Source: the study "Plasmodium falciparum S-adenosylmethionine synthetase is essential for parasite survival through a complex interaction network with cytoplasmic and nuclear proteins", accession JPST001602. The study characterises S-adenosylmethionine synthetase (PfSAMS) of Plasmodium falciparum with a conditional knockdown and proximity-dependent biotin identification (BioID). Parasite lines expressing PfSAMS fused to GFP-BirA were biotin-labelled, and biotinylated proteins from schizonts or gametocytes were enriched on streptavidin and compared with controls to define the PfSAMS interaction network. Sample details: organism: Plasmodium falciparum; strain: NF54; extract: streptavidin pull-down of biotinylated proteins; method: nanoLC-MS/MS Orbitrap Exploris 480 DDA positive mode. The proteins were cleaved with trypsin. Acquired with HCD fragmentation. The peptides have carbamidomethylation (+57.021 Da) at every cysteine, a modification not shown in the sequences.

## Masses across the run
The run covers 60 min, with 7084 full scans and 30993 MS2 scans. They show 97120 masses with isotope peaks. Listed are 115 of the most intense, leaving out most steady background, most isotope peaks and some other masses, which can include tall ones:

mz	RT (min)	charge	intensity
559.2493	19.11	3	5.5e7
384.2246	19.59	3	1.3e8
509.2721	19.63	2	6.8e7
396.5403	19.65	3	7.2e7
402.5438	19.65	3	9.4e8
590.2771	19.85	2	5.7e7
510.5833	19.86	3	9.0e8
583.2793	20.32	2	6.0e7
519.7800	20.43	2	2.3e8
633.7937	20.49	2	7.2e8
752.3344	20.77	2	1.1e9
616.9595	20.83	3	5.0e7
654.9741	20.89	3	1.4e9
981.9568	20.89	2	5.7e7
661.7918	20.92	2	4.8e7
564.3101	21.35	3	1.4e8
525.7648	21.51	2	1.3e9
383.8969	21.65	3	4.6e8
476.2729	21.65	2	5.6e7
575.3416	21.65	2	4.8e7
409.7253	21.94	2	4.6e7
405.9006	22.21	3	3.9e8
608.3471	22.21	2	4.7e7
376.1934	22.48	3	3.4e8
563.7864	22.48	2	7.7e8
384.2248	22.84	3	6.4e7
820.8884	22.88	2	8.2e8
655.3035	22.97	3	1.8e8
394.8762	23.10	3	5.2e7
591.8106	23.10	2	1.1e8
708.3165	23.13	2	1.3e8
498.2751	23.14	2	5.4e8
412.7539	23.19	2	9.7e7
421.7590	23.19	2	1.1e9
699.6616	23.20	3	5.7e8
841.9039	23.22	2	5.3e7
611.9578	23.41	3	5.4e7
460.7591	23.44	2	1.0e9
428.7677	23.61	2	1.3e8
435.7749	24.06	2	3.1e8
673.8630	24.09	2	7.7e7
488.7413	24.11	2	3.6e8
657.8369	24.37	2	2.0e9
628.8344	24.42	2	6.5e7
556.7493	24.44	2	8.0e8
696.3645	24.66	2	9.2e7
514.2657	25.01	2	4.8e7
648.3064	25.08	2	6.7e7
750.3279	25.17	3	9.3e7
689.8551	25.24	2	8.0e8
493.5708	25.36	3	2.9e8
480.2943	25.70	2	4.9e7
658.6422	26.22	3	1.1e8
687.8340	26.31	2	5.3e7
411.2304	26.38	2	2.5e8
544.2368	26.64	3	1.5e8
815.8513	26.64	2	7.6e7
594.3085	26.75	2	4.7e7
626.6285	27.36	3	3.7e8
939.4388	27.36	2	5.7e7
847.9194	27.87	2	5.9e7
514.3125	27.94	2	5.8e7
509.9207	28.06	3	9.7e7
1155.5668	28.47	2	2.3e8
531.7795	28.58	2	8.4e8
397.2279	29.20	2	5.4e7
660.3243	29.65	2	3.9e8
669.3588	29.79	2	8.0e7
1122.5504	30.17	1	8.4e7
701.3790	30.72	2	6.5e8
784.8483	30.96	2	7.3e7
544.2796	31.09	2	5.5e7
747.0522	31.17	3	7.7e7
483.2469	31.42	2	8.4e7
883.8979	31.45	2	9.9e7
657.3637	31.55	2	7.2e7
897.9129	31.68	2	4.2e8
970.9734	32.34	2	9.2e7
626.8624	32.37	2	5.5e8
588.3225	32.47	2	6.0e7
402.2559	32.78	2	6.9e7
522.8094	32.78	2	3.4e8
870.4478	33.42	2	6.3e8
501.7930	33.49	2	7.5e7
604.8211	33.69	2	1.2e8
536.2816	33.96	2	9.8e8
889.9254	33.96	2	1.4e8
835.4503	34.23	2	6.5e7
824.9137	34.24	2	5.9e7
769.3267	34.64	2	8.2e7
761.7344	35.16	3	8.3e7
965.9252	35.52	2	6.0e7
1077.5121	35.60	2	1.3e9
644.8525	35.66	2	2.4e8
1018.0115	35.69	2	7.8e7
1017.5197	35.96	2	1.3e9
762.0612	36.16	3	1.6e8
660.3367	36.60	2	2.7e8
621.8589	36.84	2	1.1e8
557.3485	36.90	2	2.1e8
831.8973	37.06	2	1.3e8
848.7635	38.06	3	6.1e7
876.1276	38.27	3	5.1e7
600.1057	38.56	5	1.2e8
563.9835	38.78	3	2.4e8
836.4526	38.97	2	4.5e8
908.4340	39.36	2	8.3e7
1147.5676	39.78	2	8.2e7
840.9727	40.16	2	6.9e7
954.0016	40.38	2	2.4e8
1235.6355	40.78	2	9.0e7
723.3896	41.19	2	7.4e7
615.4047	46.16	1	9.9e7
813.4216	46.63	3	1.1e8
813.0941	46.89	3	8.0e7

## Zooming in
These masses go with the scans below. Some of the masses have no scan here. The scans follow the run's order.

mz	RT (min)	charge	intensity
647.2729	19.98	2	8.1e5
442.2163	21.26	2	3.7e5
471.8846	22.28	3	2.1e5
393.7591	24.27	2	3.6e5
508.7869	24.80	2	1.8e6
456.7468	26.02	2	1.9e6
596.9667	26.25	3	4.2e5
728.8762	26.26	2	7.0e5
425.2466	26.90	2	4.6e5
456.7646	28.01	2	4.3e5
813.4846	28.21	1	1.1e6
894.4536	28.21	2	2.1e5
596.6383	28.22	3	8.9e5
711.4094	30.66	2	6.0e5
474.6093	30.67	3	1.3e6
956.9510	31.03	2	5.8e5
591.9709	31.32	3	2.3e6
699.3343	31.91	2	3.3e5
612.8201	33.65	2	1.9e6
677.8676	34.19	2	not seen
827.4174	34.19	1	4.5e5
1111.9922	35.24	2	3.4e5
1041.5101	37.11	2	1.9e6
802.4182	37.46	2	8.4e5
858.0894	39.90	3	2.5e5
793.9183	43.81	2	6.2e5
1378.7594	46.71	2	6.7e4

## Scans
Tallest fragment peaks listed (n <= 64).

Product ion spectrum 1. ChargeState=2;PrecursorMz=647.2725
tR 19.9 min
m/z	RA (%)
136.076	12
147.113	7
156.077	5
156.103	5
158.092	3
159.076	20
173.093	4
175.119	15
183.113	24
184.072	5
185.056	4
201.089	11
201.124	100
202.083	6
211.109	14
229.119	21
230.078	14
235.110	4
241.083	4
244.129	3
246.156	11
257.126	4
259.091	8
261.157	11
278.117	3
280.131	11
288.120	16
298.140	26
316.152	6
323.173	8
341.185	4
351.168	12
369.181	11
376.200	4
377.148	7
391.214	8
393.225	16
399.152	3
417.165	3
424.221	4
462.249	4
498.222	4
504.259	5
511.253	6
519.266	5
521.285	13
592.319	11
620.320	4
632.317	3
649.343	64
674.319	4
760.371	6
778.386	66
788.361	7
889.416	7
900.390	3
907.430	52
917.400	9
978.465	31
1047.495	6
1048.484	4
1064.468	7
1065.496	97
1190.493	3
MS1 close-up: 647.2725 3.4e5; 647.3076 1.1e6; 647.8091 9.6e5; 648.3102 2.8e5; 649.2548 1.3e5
Call: NDFENYSYNK - 90%
Ion assignments: 136.076 Y immonium; 147.113 y1; 202.083 a2; 230.078 b2; 244.129 y2-NH3; 261.157 y2; 377.148 b3; 424.221 y3; 511.253 y4; 674.319 y5; 788.361 y6; 917.400 y7; 1064.468 y8

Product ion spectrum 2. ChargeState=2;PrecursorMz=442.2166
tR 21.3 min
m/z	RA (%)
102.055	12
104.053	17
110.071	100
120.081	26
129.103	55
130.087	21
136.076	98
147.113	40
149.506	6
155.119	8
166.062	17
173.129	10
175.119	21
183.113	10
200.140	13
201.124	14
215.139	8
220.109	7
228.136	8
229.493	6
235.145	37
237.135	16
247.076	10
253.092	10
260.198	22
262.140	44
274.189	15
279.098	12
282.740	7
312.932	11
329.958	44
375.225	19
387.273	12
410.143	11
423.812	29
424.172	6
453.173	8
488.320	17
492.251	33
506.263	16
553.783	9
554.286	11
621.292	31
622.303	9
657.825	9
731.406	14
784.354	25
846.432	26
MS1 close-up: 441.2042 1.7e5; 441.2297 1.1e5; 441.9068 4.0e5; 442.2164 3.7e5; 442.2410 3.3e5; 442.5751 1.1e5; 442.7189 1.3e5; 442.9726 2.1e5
Call: VYDMIDK - 99%
Ion assignments: 104.053 M immonium; 129.103 y1-H2O; 130.087 y1-NH3; 136.076 Y immonium; 147.113 y1; 235.145 a2; 262.140 y2; 375.225 y3; 506.263 y4; 621.292 y5; 784.354 y6

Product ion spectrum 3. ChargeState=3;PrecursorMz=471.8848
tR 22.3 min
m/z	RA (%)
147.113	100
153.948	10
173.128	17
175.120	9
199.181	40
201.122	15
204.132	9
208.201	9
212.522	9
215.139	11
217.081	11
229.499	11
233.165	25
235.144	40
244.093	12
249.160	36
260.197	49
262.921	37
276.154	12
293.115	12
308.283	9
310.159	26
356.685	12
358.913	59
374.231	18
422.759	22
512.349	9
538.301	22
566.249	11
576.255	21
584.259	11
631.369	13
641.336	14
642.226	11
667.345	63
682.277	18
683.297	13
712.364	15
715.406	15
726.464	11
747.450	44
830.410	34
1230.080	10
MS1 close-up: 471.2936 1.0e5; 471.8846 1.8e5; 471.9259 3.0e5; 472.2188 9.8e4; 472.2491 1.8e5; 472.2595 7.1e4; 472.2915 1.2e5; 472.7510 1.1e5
Call: not identified

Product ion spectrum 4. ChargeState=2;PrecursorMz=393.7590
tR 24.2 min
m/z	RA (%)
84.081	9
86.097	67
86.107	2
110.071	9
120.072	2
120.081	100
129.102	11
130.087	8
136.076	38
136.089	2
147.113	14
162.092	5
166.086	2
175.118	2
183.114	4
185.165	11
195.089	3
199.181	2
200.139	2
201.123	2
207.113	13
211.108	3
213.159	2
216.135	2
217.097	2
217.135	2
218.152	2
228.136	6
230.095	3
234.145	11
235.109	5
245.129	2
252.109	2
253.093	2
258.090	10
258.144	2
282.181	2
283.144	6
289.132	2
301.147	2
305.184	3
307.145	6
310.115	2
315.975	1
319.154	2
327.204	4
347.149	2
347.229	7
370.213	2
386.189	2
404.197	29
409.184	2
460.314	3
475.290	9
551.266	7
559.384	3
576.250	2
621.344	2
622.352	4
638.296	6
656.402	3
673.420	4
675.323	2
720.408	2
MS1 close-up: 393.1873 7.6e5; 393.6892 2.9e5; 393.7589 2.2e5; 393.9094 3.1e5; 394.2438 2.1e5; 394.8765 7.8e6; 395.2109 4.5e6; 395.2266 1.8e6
Call: LNVIISK - 99%
Ion assignments: 84.081 K-NH3 immonium; 86.097 L/I immonium; 129.102 y1-H2O; 130.087 y1-NH3; 147.113 y1; 200.139 a2; 211.108 b2-NH3; 216.135 y2-H2O; 228.136 b2; 234.145 y2; 327.204 b3; 347.229 y3; 460.314 y4; 559.384 y5; 656.402 y6-NH3; 673.420 y6

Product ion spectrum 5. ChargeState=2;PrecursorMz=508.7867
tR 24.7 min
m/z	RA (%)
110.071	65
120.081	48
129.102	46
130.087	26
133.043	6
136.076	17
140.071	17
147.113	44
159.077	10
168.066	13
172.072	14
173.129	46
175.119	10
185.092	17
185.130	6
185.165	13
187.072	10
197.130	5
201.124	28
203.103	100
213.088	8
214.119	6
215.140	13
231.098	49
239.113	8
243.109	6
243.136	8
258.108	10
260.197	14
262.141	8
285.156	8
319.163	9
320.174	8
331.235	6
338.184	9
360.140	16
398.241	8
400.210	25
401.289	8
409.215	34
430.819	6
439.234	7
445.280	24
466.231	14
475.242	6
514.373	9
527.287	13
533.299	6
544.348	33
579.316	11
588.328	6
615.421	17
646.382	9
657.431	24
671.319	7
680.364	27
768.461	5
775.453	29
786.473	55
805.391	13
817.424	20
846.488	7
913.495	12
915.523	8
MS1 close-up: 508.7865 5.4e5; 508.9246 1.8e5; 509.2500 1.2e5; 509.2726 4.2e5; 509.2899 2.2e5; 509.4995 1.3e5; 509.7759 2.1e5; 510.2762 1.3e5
Call: TEEIVNALK - 99%
Ion assignments: 129.102 y1-H2O; 130.087 y1-NH3; 147.113 y1; 203.103 a2; 213.088 b2-H2O; 231.098 b2; 260.197 y2; 285.156 int. VNA; 331.235 y3; 360.140 b3; 398.241 int. IVNA; 445.280 y4; 544.348 y5; 657.431 y6; 768.461 y7-H2O; 786.473 y7; 915.523 y8

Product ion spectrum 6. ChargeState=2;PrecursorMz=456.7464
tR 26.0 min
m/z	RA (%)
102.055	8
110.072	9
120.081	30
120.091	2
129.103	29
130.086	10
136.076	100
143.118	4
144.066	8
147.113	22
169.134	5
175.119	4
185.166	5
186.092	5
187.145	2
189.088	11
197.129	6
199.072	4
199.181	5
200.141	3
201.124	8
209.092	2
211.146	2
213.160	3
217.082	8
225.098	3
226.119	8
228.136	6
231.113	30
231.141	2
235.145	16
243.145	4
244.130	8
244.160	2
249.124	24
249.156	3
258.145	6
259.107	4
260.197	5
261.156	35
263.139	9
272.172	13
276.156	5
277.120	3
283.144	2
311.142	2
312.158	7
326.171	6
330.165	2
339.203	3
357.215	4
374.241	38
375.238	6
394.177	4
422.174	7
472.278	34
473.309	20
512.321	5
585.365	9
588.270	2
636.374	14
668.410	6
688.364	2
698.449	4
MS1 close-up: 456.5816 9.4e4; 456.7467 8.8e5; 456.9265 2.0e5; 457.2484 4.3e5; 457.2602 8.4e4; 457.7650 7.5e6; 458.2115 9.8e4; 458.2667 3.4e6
Call: EFYVLNK - 95%
Ion assignments: 102.055 a1; 120.081 F immonium; 129.103 y1-H2O; 130.086 y1-NH3; 136.076 Y immonium; 147.113 y1; 185.166 int. VL-CO; 200.141 int. LN-CO; 213.160 int. VL; 228.136 int. LN; 235.145 int. YV-CO; 243.145 y2-H2O; 244.130 y2-NH3; 249.124 a2; 259.107 b2-H2O; 261.156 y2; 263.139 int. YV; 277.120 b2; 283.144 int. FY-CO; 311.142 int. FY; 357.215 y3-NH3; 374.241 y3; 422.174 b3-H2O; 473.309 y4; 636.374 y5

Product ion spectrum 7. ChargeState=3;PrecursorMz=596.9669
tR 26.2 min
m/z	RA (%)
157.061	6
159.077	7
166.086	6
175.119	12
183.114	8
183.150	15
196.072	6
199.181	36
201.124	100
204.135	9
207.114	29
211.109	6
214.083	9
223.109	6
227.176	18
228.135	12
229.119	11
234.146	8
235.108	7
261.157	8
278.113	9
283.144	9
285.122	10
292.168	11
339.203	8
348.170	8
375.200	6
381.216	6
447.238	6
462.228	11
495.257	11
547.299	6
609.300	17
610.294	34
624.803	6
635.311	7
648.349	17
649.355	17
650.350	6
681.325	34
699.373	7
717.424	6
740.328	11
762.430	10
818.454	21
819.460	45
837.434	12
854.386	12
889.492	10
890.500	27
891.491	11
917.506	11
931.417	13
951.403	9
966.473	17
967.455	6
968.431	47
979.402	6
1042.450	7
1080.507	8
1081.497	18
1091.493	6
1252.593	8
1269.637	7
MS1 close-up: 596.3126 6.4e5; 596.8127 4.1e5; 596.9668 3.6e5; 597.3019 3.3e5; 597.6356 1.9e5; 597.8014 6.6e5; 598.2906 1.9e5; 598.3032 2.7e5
Call: DIYKPIQSYAN(deam)NFSK - 85% or DIYKPIQSYANN(deam)FSK - 5%
Same sequence; the site is what is uncertain.
Ion assignments for the leading candidate: 201.124 a2; 211.109 b2-H2O; 229.119 b2; 234.146 y2; 339.203 int. PIQ; 381.216 y3; 495.257 y4; 635.311 y11^2+; 681.325 y6; 837.434 y14^2+; 931.417 y8; 1042.450 y9-NH3; 1252.593 y11-NH3

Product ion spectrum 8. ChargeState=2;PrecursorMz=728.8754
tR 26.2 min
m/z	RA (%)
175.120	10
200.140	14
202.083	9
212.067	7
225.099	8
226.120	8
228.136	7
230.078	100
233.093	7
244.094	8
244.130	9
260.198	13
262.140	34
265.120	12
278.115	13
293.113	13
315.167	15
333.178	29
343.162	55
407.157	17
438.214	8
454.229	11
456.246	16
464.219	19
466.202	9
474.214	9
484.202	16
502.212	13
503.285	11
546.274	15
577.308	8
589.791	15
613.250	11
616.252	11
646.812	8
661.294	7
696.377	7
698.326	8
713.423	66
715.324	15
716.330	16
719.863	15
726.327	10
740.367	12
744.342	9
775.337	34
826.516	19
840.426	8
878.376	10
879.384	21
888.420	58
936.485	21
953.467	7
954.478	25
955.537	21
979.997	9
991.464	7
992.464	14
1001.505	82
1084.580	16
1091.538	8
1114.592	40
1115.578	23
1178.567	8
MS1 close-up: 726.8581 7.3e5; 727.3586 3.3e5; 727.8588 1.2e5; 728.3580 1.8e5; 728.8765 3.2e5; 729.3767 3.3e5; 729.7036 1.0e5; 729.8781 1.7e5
Call: DNIIIINNNEER - 99%
Ion assignments: 175.120 y1; 202.083 a2; 212.067 b2-H2O; 230.078 b2; 315.167 a3; 343.162 b3; 456.246 b4; 661.294 y5; 719.863 precursor-H2O^2+; 775.337 y6; 888.420 y7; 1001.505 y8; 1114.592 y9

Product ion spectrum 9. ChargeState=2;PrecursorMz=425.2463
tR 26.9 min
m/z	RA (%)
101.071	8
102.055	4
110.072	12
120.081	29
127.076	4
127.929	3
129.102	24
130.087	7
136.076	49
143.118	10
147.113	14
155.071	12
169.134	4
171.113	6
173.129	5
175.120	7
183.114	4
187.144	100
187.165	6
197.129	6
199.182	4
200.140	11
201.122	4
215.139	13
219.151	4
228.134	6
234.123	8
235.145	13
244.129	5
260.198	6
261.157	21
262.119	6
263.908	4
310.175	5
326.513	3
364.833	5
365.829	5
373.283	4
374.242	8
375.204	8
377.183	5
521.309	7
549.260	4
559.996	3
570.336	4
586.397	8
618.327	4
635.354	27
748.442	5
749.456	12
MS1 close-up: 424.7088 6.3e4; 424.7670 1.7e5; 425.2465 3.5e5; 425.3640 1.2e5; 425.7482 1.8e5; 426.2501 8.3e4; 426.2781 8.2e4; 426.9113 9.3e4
Call: TLNFLNK - 95%
Ion assignments: 120.081 F immonium; 129.102 y1-H2O; 130.087 y1-NH3; 147.113 y1; 187.144 a2; 197.129 b2-H2O; 200.140 int. LN-CO; 215.139 b2; 228.134 int. LN; 234.123 int. NF-CO; 244.129 y2-NH3; 261.157 y2; 262.119 int. NF; 374.242 y3; 375.204 int. LNF; 521.309 y4; 618.327 y5-NH3; 635.354 y5; 748.442 y6

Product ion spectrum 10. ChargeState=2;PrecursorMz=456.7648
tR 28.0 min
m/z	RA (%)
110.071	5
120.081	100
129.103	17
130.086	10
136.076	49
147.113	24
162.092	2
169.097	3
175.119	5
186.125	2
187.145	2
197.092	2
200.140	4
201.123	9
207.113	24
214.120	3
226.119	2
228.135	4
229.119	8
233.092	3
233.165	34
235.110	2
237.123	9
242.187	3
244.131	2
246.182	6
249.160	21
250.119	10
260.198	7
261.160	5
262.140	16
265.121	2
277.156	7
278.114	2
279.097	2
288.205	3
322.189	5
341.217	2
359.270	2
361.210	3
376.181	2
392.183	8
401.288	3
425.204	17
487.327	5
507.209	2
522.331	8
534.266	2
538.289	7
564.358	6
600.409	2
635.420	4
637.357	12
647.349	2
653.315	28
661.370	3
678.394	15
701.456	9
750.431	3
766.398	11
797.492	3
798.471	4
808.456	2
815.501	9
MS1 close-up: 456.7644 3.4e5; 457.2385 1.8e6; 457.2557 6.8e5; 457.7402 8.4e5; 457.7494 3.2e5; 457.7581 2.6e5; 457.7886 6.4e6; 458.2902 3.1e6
Call: NYIYVLK - 98%
Ion assignments: 129.103 y1-H2O; 130.086 y1-NH3; 136.076 Y immonium; 147.113 y1; 242.187 y2-H2O; 250.119 a2; 260.198 y2; 278.114 b2; 359.270 y3; 522.331 y4; 635.420 y5; 798.471 y6

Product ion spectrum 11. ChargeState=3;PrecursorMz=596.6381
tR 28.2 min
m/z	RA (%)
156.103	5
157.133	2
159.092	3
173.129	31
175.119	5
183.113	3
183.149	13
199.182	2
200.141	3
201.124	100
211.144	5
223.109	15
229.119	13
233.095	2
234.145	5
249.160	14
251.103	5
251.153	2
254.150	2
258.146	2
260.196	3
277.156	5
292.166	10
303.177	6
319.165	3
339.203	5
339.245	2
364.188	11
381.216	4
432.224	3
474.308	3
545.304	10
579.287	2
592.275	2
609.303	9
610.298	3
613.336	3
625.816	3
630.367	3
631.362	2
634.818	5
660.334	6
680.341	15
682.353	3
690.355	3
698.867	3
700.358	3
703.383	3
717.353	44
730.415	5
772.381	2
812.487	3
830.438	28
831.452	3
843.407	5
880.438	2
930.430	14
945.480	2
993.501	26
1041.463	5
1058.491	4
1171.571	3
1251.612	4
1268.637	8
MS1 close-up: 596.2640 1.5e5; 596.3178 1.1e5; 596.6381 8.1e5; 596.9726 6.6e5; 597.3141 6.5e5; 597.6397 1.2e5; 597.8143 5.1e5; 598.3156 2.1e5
Against scan 7, this peptide measures about 0.99 Da lighter. Shared peaks include scan 7's b2, y2 and y3. Shifted by that mass, divided by the ion's charge: that scan's y6 to 680.341, y8 to 930.430, y11^2+ to 634.818.
Call: DIYKPIQSYANNFSK - 99%
Ion assignments: 183.149 int. PI-CO; 201.124 a2; 211.144 int. PI; 223.109 int. SY-CO; 229.119 b2; 234.145 y2; 249.160 int. IY-CO; 251.103 int. SY; 277.156 int. IY; 292.166 int. YK; 339.203 int. PIQ; 364.188 a3; 381.216 y3; 592.275 y5-NH3; 609.303 y5; 625.816 y11-H2O^2+; 634.818 y11^2+; 660.334 int. PIQSYA; 680.341 y6; 690.355 y12-NH3^2+; 698.867 y12^2+; 730.415 b6; 843.407 y7; 930.430 y8; 1041.463 y9-NH3; 1058.491 y9; 1171.571 y10; 1251.612 y11-NH3; 1268.637 y11

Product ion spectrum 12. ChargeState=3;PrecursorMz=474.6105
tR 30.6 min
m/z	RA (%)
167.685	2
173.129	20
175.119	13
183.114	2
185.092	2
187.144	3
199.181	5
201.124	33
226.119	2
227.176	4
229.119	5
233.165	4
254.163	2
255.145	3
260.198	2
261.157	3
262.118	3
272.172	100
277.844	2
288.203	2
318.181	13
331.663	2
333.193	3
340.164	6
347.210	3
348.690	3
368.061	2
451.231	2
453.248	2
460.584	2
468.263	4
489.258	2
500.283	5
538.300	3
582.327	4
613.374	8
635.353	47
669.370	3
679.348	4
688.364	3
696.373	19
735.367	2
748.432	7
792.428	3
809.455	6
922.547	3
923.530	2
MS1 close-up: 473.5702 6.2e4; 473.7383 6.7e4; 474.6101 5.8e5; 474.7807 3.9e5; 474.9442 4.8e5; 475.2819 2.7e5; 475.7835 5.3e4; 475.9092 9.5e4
Call: DLKPQNLLIDPR - 99%
Ion assignments: 175.119 y1; 199.181 int. LL-CO; 201.124 a2; 226.119 int. PQ; 227.176 int. LL; 229.119 b2; 254.163 y2-H2O; 255.145 y2-NH3; 272.172 y2; 340.164 int. PQN; 348.690 b6^2+; 453.248 int. PQNL; 500.283 y4; 582.327 b5; 613.374 y5; 679.348 b6-NH3; 696.373 b6; 792.428 b7-NH3; 809.455 b7; 922.547 b8

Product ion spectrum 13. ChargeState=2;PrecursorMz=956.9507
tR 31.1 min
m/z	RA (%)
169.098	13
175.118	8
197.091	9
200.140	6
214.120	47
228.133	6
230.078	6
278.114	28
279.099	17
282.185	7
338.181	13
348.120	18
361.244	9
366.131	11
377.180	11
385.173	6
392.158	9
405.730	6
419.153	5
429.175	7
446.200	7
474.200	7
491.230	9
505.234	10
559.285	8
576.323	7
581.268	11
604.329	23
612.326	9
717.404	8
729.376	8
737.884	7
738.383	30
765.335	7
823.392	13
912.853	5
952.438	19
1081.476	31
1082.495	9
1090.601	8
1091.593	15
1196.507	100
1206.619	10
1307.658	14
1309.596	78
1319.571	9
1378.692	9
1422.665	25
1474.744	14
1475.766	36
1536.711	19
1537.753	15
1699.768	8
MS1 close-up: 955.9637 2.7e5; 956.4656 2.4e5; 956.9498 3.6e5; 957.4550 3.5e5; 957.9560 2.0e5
Call: VNYNLIDEEELNEYR - 99%
Ion assignments: 175.118 y1; 197.091 b2-NH3; 200.140 int. NL-CO; 214.120 b2; 228.133 int. NL; 278.114 int. NY; 338.181 y2; 377.180 b3; 392.158 int. NYN; 474.200 b4-NH3; 491.230 b4; 581.268 y4; 717.404 b6; 823.392 y6; 952.438 y7; 1081.476 y8; 1196.507 y9; 1309.596 y10; 1422.665 y11; 1536.711 y12; 1699.768 y13

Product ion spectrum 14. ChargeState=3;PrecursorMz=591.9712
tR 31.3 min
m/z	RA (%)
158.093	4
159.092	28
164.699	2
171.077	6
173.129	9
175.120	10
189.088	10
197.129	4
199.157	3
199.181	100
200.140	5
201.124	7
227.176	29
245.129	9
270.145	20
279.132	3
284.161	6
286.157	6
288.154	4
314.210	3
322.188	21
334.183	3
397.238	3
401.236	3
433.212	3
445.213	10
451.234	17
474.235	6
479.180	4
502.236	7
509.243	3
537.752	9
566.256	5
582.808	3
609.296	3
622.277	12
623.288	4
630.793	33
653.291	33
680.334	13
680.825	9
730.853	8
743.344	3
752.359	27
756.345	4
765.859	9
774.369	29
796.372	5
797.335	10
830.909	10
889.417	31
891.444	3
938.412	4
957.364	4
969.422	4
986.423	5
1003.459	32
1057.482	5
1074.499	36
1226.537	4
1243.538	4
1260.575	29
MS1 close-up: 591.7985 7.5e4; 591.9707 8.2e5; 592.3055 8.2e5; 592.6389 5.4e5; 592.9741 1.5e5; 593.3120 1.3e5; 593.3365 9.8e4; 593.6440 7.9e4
Call: ILSTVWANHVSDEFR - 99%
Ion assignments: 158.093 y1-NH3; 159.092 W immonium; 171.077 int. ST-H2O; 173.129 int. LS-CO; 175.120 y1; 189.088 int. ST; 199.181 a2; 201.124 int. LS; 227.176 b2; 270.145 int. STV-H2O; 286.157 int. VW; 288.154 int. STV; 314.210 b3; 322.188 y2; 445.213 y7^2+; 451.234 y3; 474.235 int. STVW; 479.180 int. SDEF; 502.236 y8^2+; 537.752 y9^2+; 566.256 y4; 622.277 y10-NH3^2+; 630.793 y10^2+; 653.291 y5; 680.334 y11^2+; 730.853 y12^2+; 752.359 y6; 765.859 y13-NH3^2+; 774.369 y13^2+; 830.909 y14^2+; 889.417 y7; 1003.459 y8; 1057.482 y9-NH3; 1074.499 y9; 1260.575 y10

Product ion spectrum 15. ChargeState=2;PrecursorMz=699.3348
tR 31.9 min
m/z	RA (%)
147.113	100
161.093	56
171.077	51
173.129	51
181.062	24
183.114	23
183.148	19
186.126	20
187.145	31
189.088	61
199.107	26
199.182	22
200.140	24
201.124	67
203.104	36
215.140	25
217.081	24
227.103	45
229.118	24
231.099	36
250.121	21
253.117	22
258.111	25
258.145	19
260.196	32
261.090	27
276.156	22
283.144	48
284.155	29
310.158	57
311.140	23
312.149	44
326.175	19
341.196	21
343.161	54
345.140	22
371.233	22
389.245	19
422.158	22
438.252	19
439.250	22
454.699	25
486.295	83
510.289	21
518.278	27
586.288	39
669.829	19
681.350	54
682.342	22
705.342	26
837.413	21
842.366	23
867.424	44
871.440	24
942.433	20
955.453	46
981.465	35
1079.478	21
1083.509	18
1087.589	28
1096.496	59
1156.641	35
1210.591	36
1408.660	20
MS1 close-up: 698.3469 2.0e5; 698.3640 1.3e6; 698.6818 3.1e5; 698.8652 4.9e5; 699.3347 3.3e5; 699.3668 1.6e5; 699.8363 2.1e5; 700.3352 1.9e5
Call: STLDNWYEEIK - 99%
Ion assignments: 147.113 y1; 161.093 a2; 171.077 b2-H2O; 189.088 b2; 260.196 y2; 284.155 b3-H2O; 343.161 int. LDN; 371.233 y3-H2O; 389.245 y3; 422.158 int. YEE; 518.278 y4; 681.350 y5; 867.424 y6; 981.465 y7; 1079.478 y8-NH3; 1096.496 y8

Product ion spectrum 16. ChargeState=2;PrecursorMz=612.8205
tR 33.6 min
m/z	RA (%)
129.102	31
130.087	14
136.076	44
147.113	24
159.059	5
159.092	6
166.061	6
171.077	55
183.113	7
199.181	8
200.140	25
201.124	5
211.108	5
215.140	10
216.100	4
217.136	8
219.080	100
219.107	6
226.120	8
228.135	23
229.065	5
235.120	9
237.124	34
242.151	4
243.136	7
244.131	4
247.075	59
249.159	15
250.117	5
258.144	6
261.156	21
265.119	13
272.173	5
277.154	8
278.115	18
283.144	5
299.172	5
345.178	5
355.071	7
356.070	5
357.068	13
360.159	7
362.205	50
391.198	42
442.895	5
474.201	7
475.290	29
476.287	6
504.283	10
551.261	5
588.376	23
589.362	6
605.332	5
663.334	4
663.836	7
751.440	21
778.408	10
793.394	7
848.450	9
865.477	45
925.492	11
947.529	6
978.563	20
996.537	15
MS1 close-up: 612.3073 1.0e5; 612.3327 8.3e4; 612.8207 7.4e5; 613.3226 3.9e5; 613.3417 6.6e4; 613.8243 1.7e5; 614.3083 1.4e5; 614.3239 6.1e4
Call: DMINYLITNK - 99%
Ion assignments: 129.102 y1-H2O; 130.087 y1-NH3; 136.076 Y immonium; 147.113 y1; 200.140 int. IN-CO; 215.140 int. IT; 216.100 int. TN; 219.080 a2; 228.135 int. IN; 229.065 b2-H2O; 244.131 y2-NH3; 247.075 b2; 249.159 int. YL-CO; 250.117 int. NY-CO; 261.156 y2; 277.154 int. YL; 278.115 int. NY; 345.178 y3-NH3; 360.159 b3; 362.205 y3; 391.198 int. INY; 474.201 b4; 475.290 y4; 504.283 int. INYL; 588.376 y5; 751.440 y6; 848.450 y7-NH3; 865.477 y7; 978.563 y8

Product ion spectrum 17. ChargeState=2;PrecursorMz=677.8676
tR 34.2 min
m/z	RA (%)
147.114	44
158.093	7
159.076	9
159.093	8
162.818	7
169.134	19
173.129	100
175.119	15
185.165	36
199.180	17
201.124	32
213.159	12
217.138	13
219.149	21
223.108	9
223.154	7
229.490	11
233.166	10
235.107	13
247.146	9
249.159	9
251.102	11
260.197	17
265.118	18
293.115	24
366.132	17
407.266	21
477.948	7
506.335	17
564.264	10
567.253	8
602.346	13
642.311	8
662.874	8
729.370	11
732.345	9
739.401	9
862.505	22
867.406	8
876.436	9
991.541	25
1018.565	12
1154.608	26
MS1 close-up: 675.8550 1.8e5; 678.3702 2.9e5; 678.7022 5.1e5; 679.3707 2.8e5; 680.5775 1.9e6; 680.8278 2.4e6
Call: SLYEENIVFIK - 99%
Ion assignments: 147.114 y1; 173.129 a2; 185.165 int. IV-CO; 201.124 b2; 213.159 int. IV; 219.149 int. VF-CO; 247.146 int. VF; 260.197 y2; 265.118 int. YE-CO; 293.115 int. YE; 407.266 y3; 506.335 y4; 862.505 y7; 991.541 y8; 1154.608 y9

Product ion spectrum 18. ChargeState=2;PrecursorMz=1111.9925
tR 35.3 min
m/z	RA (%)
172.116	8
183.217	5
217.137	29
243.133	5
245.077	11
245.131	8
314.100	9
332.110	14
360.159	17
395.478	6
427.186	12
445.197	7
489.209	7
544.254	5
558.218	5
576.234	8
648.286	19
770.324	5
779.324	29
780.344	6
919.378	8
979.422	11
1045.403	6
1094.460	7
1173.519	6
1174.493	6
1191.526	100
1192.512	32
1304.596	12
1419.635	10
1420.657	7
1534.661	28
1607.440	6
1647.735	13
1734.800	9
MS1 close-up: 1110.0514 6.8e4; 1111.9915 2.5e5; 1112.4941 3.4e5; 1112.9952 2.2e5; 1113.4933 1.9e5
Call: MIDESIDDLPDSIMNEEEK - 99%
Ion assignments: 217.137 a2; 245.077 int. DE; 245.131 b2; 314.100 int. DES-H2O; 332.110 int. DES; 360.159 b3; 489.209 b4; 558.218 b5-H2O; 576.234 b5; 648.286 y5; 779.324 y6; 919.378 b8; 979.422 y8; 1094.460 y9; 1173.519 y10-H2O; 1174.493 y10-NH3; 1191.526 y10; 1304.596 y11; 1419.635 y12; 1534.661 y13; 1647.735 y14; 1734.800 y15

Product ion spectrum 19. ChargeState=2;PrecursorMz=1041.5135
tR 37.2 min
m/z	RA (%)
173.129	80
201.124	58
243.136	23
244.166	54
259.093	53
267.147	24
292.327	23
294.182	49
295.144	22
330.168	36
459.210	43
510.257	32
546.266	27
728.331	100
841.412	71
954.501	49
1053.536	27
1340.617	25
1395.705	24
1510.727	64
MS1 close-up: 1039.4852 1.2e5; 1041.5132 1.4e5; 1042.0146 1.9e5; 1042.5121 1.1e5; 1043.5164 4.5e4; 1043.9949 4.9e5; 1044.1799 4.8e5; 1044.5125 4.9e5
Call: SIEEIDNNNVIISMSEFK - 99%
Ion assignments: 173.129 a2; 201.124 b2; 243.136 int. IE; 259.093 int. EE; 294.182 y2; 330.168 b3; 459.210 b4; 510.257 y4; 728.331 y6; 841.412 y7; 954.501 y8; 1395.705 y12; 1510.727 y13

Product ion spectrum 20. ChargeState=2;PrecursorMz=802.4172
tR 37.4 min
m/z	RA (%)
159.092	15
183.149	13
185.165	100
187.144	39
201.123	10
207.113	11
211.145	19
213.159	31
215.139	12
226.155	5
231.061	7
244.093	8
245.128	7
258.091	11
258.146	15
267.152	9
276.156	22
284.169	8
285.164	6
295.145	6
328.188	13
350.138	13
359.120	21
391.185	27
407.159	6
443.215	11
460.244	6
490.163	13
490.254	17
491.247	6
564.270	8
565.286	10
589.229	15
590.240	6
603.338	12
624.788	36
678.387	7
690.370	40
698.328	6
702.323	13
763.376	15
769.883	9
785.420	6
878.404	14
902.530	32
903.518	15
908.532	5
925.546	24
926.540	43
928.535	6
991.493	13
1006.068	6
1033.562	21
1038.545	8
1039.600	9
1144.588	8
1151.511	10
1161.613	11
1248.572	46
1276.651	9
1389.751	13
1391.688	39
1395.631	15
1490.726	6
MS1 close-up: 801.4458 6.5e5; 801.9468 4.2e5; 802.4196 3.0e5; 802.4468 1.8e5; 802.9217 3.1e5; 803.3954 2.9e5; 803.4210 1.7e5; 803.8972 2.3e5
Call: LVDDQMVLSLVDEK - 99%
Ion assignments: 185.165 a2; 201.123 int. LS; 213.159 b2; 231.061 int. DD; 244.093 int. DQ; 258.146 y2-H2O; 276.156 y2; 328.188 b3; 359.120 int. DDQ; 391.185 y3; 443.215 b4; 490.163 int. DDQM; 490.254 y4; 603.338 y5; 690.370 y6; 702.323 b6; 902.530 y8; 1033.562 y9; 1144.588 y10-NH3; 1161.613 y10; 1276.651 y11; 1391.688 y12; 1490.726 y13

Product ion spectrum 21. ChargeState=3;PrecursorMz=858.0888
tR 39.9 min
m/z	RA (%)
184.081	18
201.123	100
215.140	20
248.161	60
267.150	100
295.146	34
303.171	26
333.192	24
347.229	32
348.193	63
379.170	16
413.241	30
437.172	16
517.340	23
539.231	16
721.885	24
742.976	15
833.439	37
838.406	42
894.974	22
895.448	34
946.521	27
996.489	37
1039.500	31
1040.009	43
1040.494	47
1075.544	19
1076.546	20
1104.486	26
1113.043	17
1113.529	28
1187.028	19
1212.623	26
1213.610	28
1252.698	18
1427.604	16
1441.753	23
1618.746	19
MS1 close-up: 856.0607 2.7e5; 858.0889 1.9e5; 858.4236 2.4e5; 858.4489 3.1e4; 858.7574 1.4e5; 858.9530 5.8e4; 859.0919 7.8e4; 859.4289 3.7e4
Call: SLFFSSDIGFCVHELSNN(deam)GIVTK - 85% or SLFFSSDIGFCVHELSN(deam)NGIVTK - 10%
Same sequence; the site is what is uncertain.
Ion assignments for the leading candidate: 201.123 b2; 248.161 y2; 267.150 int. FF-CO; 295.146 int. FF; 347.229 y3; 348.193 b3; 517.340 y5; 833.439 y8; 838.406 y15^2+; 946.521 y9; 1039.500 y19^2+; 1040.009 y19^2+ iso1; 1113.043 y20^2+; 1113.529 b20^2+; 1212.623 y11

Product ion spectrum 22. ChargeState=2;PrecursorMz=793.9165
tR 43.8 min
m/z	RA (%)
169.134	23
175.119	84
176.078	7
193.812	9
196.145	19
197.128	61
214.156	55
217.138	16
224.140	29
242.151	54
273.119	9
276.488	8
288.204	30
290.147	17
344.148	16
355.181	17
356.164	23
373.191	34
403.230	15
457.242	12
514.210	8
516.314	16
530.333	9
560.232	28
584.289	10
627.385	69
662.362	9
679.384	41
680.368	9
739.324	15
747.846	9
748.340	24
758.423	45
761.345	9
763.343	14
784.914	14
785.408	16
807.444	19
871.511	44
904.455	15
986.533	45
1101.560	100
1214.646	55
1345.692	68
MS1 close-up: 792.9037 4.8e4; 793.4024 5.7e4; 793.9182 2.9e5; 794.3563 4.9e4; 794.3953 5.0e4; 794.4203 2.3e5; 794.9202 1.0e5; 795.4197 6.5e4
Call: QLMIDDLMPIELR - 99%
Ion assignments: 175.119 y1; 214.156 a2; 224.140 b2-H2O; 242.151 b2; 288.204 y2; 344.148 int. IDD; 355.181 b3-H2O; 356.164 b3-NH3; 373.191 b3; 530.333 y4; 627.385 y5; 758.423 y6; 784.914 precursor-H2O^2+; 785.408 precursor-NH3^2+; 871.511 y7; 986.533 y8; 1101.560 y9; 1214.646 y10; 1345.692 y11

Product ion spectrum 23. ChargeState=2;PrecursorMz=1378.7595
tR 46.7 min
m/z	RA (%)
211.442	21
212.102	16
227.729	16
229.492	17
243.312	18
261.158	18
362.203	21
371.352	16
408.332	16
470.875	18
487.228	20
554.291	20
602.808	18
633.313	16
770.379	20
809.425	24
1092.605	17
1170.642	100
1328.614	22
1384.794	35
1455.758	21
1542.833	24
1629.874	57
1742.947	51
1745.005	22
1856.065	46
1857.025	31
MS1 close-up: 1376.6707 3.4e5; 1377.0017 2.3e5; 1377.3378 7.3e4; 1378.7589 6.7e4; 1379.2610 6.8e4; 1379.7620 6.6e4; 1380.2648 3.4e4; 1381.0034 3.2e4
Call: FLSPNTQIILSSATLPQEVLEITNK - 90%
Ion assignments: 212.102 int. PN; 261.158 b2; 362.203 y3; 554.291 int. PNTQI; 770.379 b7-H2O; 1170.642 y10; 1384.794 y12; 1455.758 b14-H2O; 1542.833 y14; 1629.874 y15; 1742.947 y16; 1856.065 y17

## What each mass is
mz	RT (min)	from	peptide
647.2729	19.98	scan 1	NDFENYSYNK
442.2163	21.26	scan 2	VYDMIDK
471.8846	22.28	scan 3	no label
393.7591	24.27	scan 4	LNVIISK
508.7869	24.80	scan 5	TEEIVNALK
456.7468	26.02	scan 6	EFYVLNK
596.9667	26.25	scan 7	DIYKPIQSYAN(deam)NFSK (site uncertain)
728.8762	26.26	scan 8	DNIIIINNNEER
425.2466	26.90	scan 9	TLNFLNK
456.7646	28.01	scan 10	NYIYVLK
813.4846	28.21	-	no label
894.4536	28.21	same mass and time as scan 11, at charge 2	DIYKPIQSYANNFSK
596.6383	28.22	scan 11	DIYKPIQSYANNFSK
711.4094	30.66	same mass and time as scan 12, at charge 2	DLKPQNLLIDPR
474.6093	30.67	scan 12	DLKPQNLLIDPR
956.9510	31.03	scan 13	VNYNLIDEEELNEYR
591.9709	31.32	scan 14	ILSTVWANHVSDEFR
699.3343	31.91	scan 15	STLDNWYEEIK
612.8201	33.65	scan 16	DMINYLITNK
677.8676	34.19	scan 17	SLYEENIVFIK
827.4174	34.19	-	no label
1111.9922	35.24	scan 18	MIDESIDDLPDSIMNEEEK
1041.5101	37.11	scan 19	SIEEIDNNNVIISMSEFK
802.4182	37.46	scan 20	LVDDQMVLSLVDEK
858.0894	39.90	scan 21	SLFFSSDIGFCVHELSNN(deam)GIVTK (site uncertain)
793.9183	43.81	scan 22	QLMIDDLMPIELR
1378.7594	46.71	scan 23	FLSPNTQIILSSATLPQEVLEITNK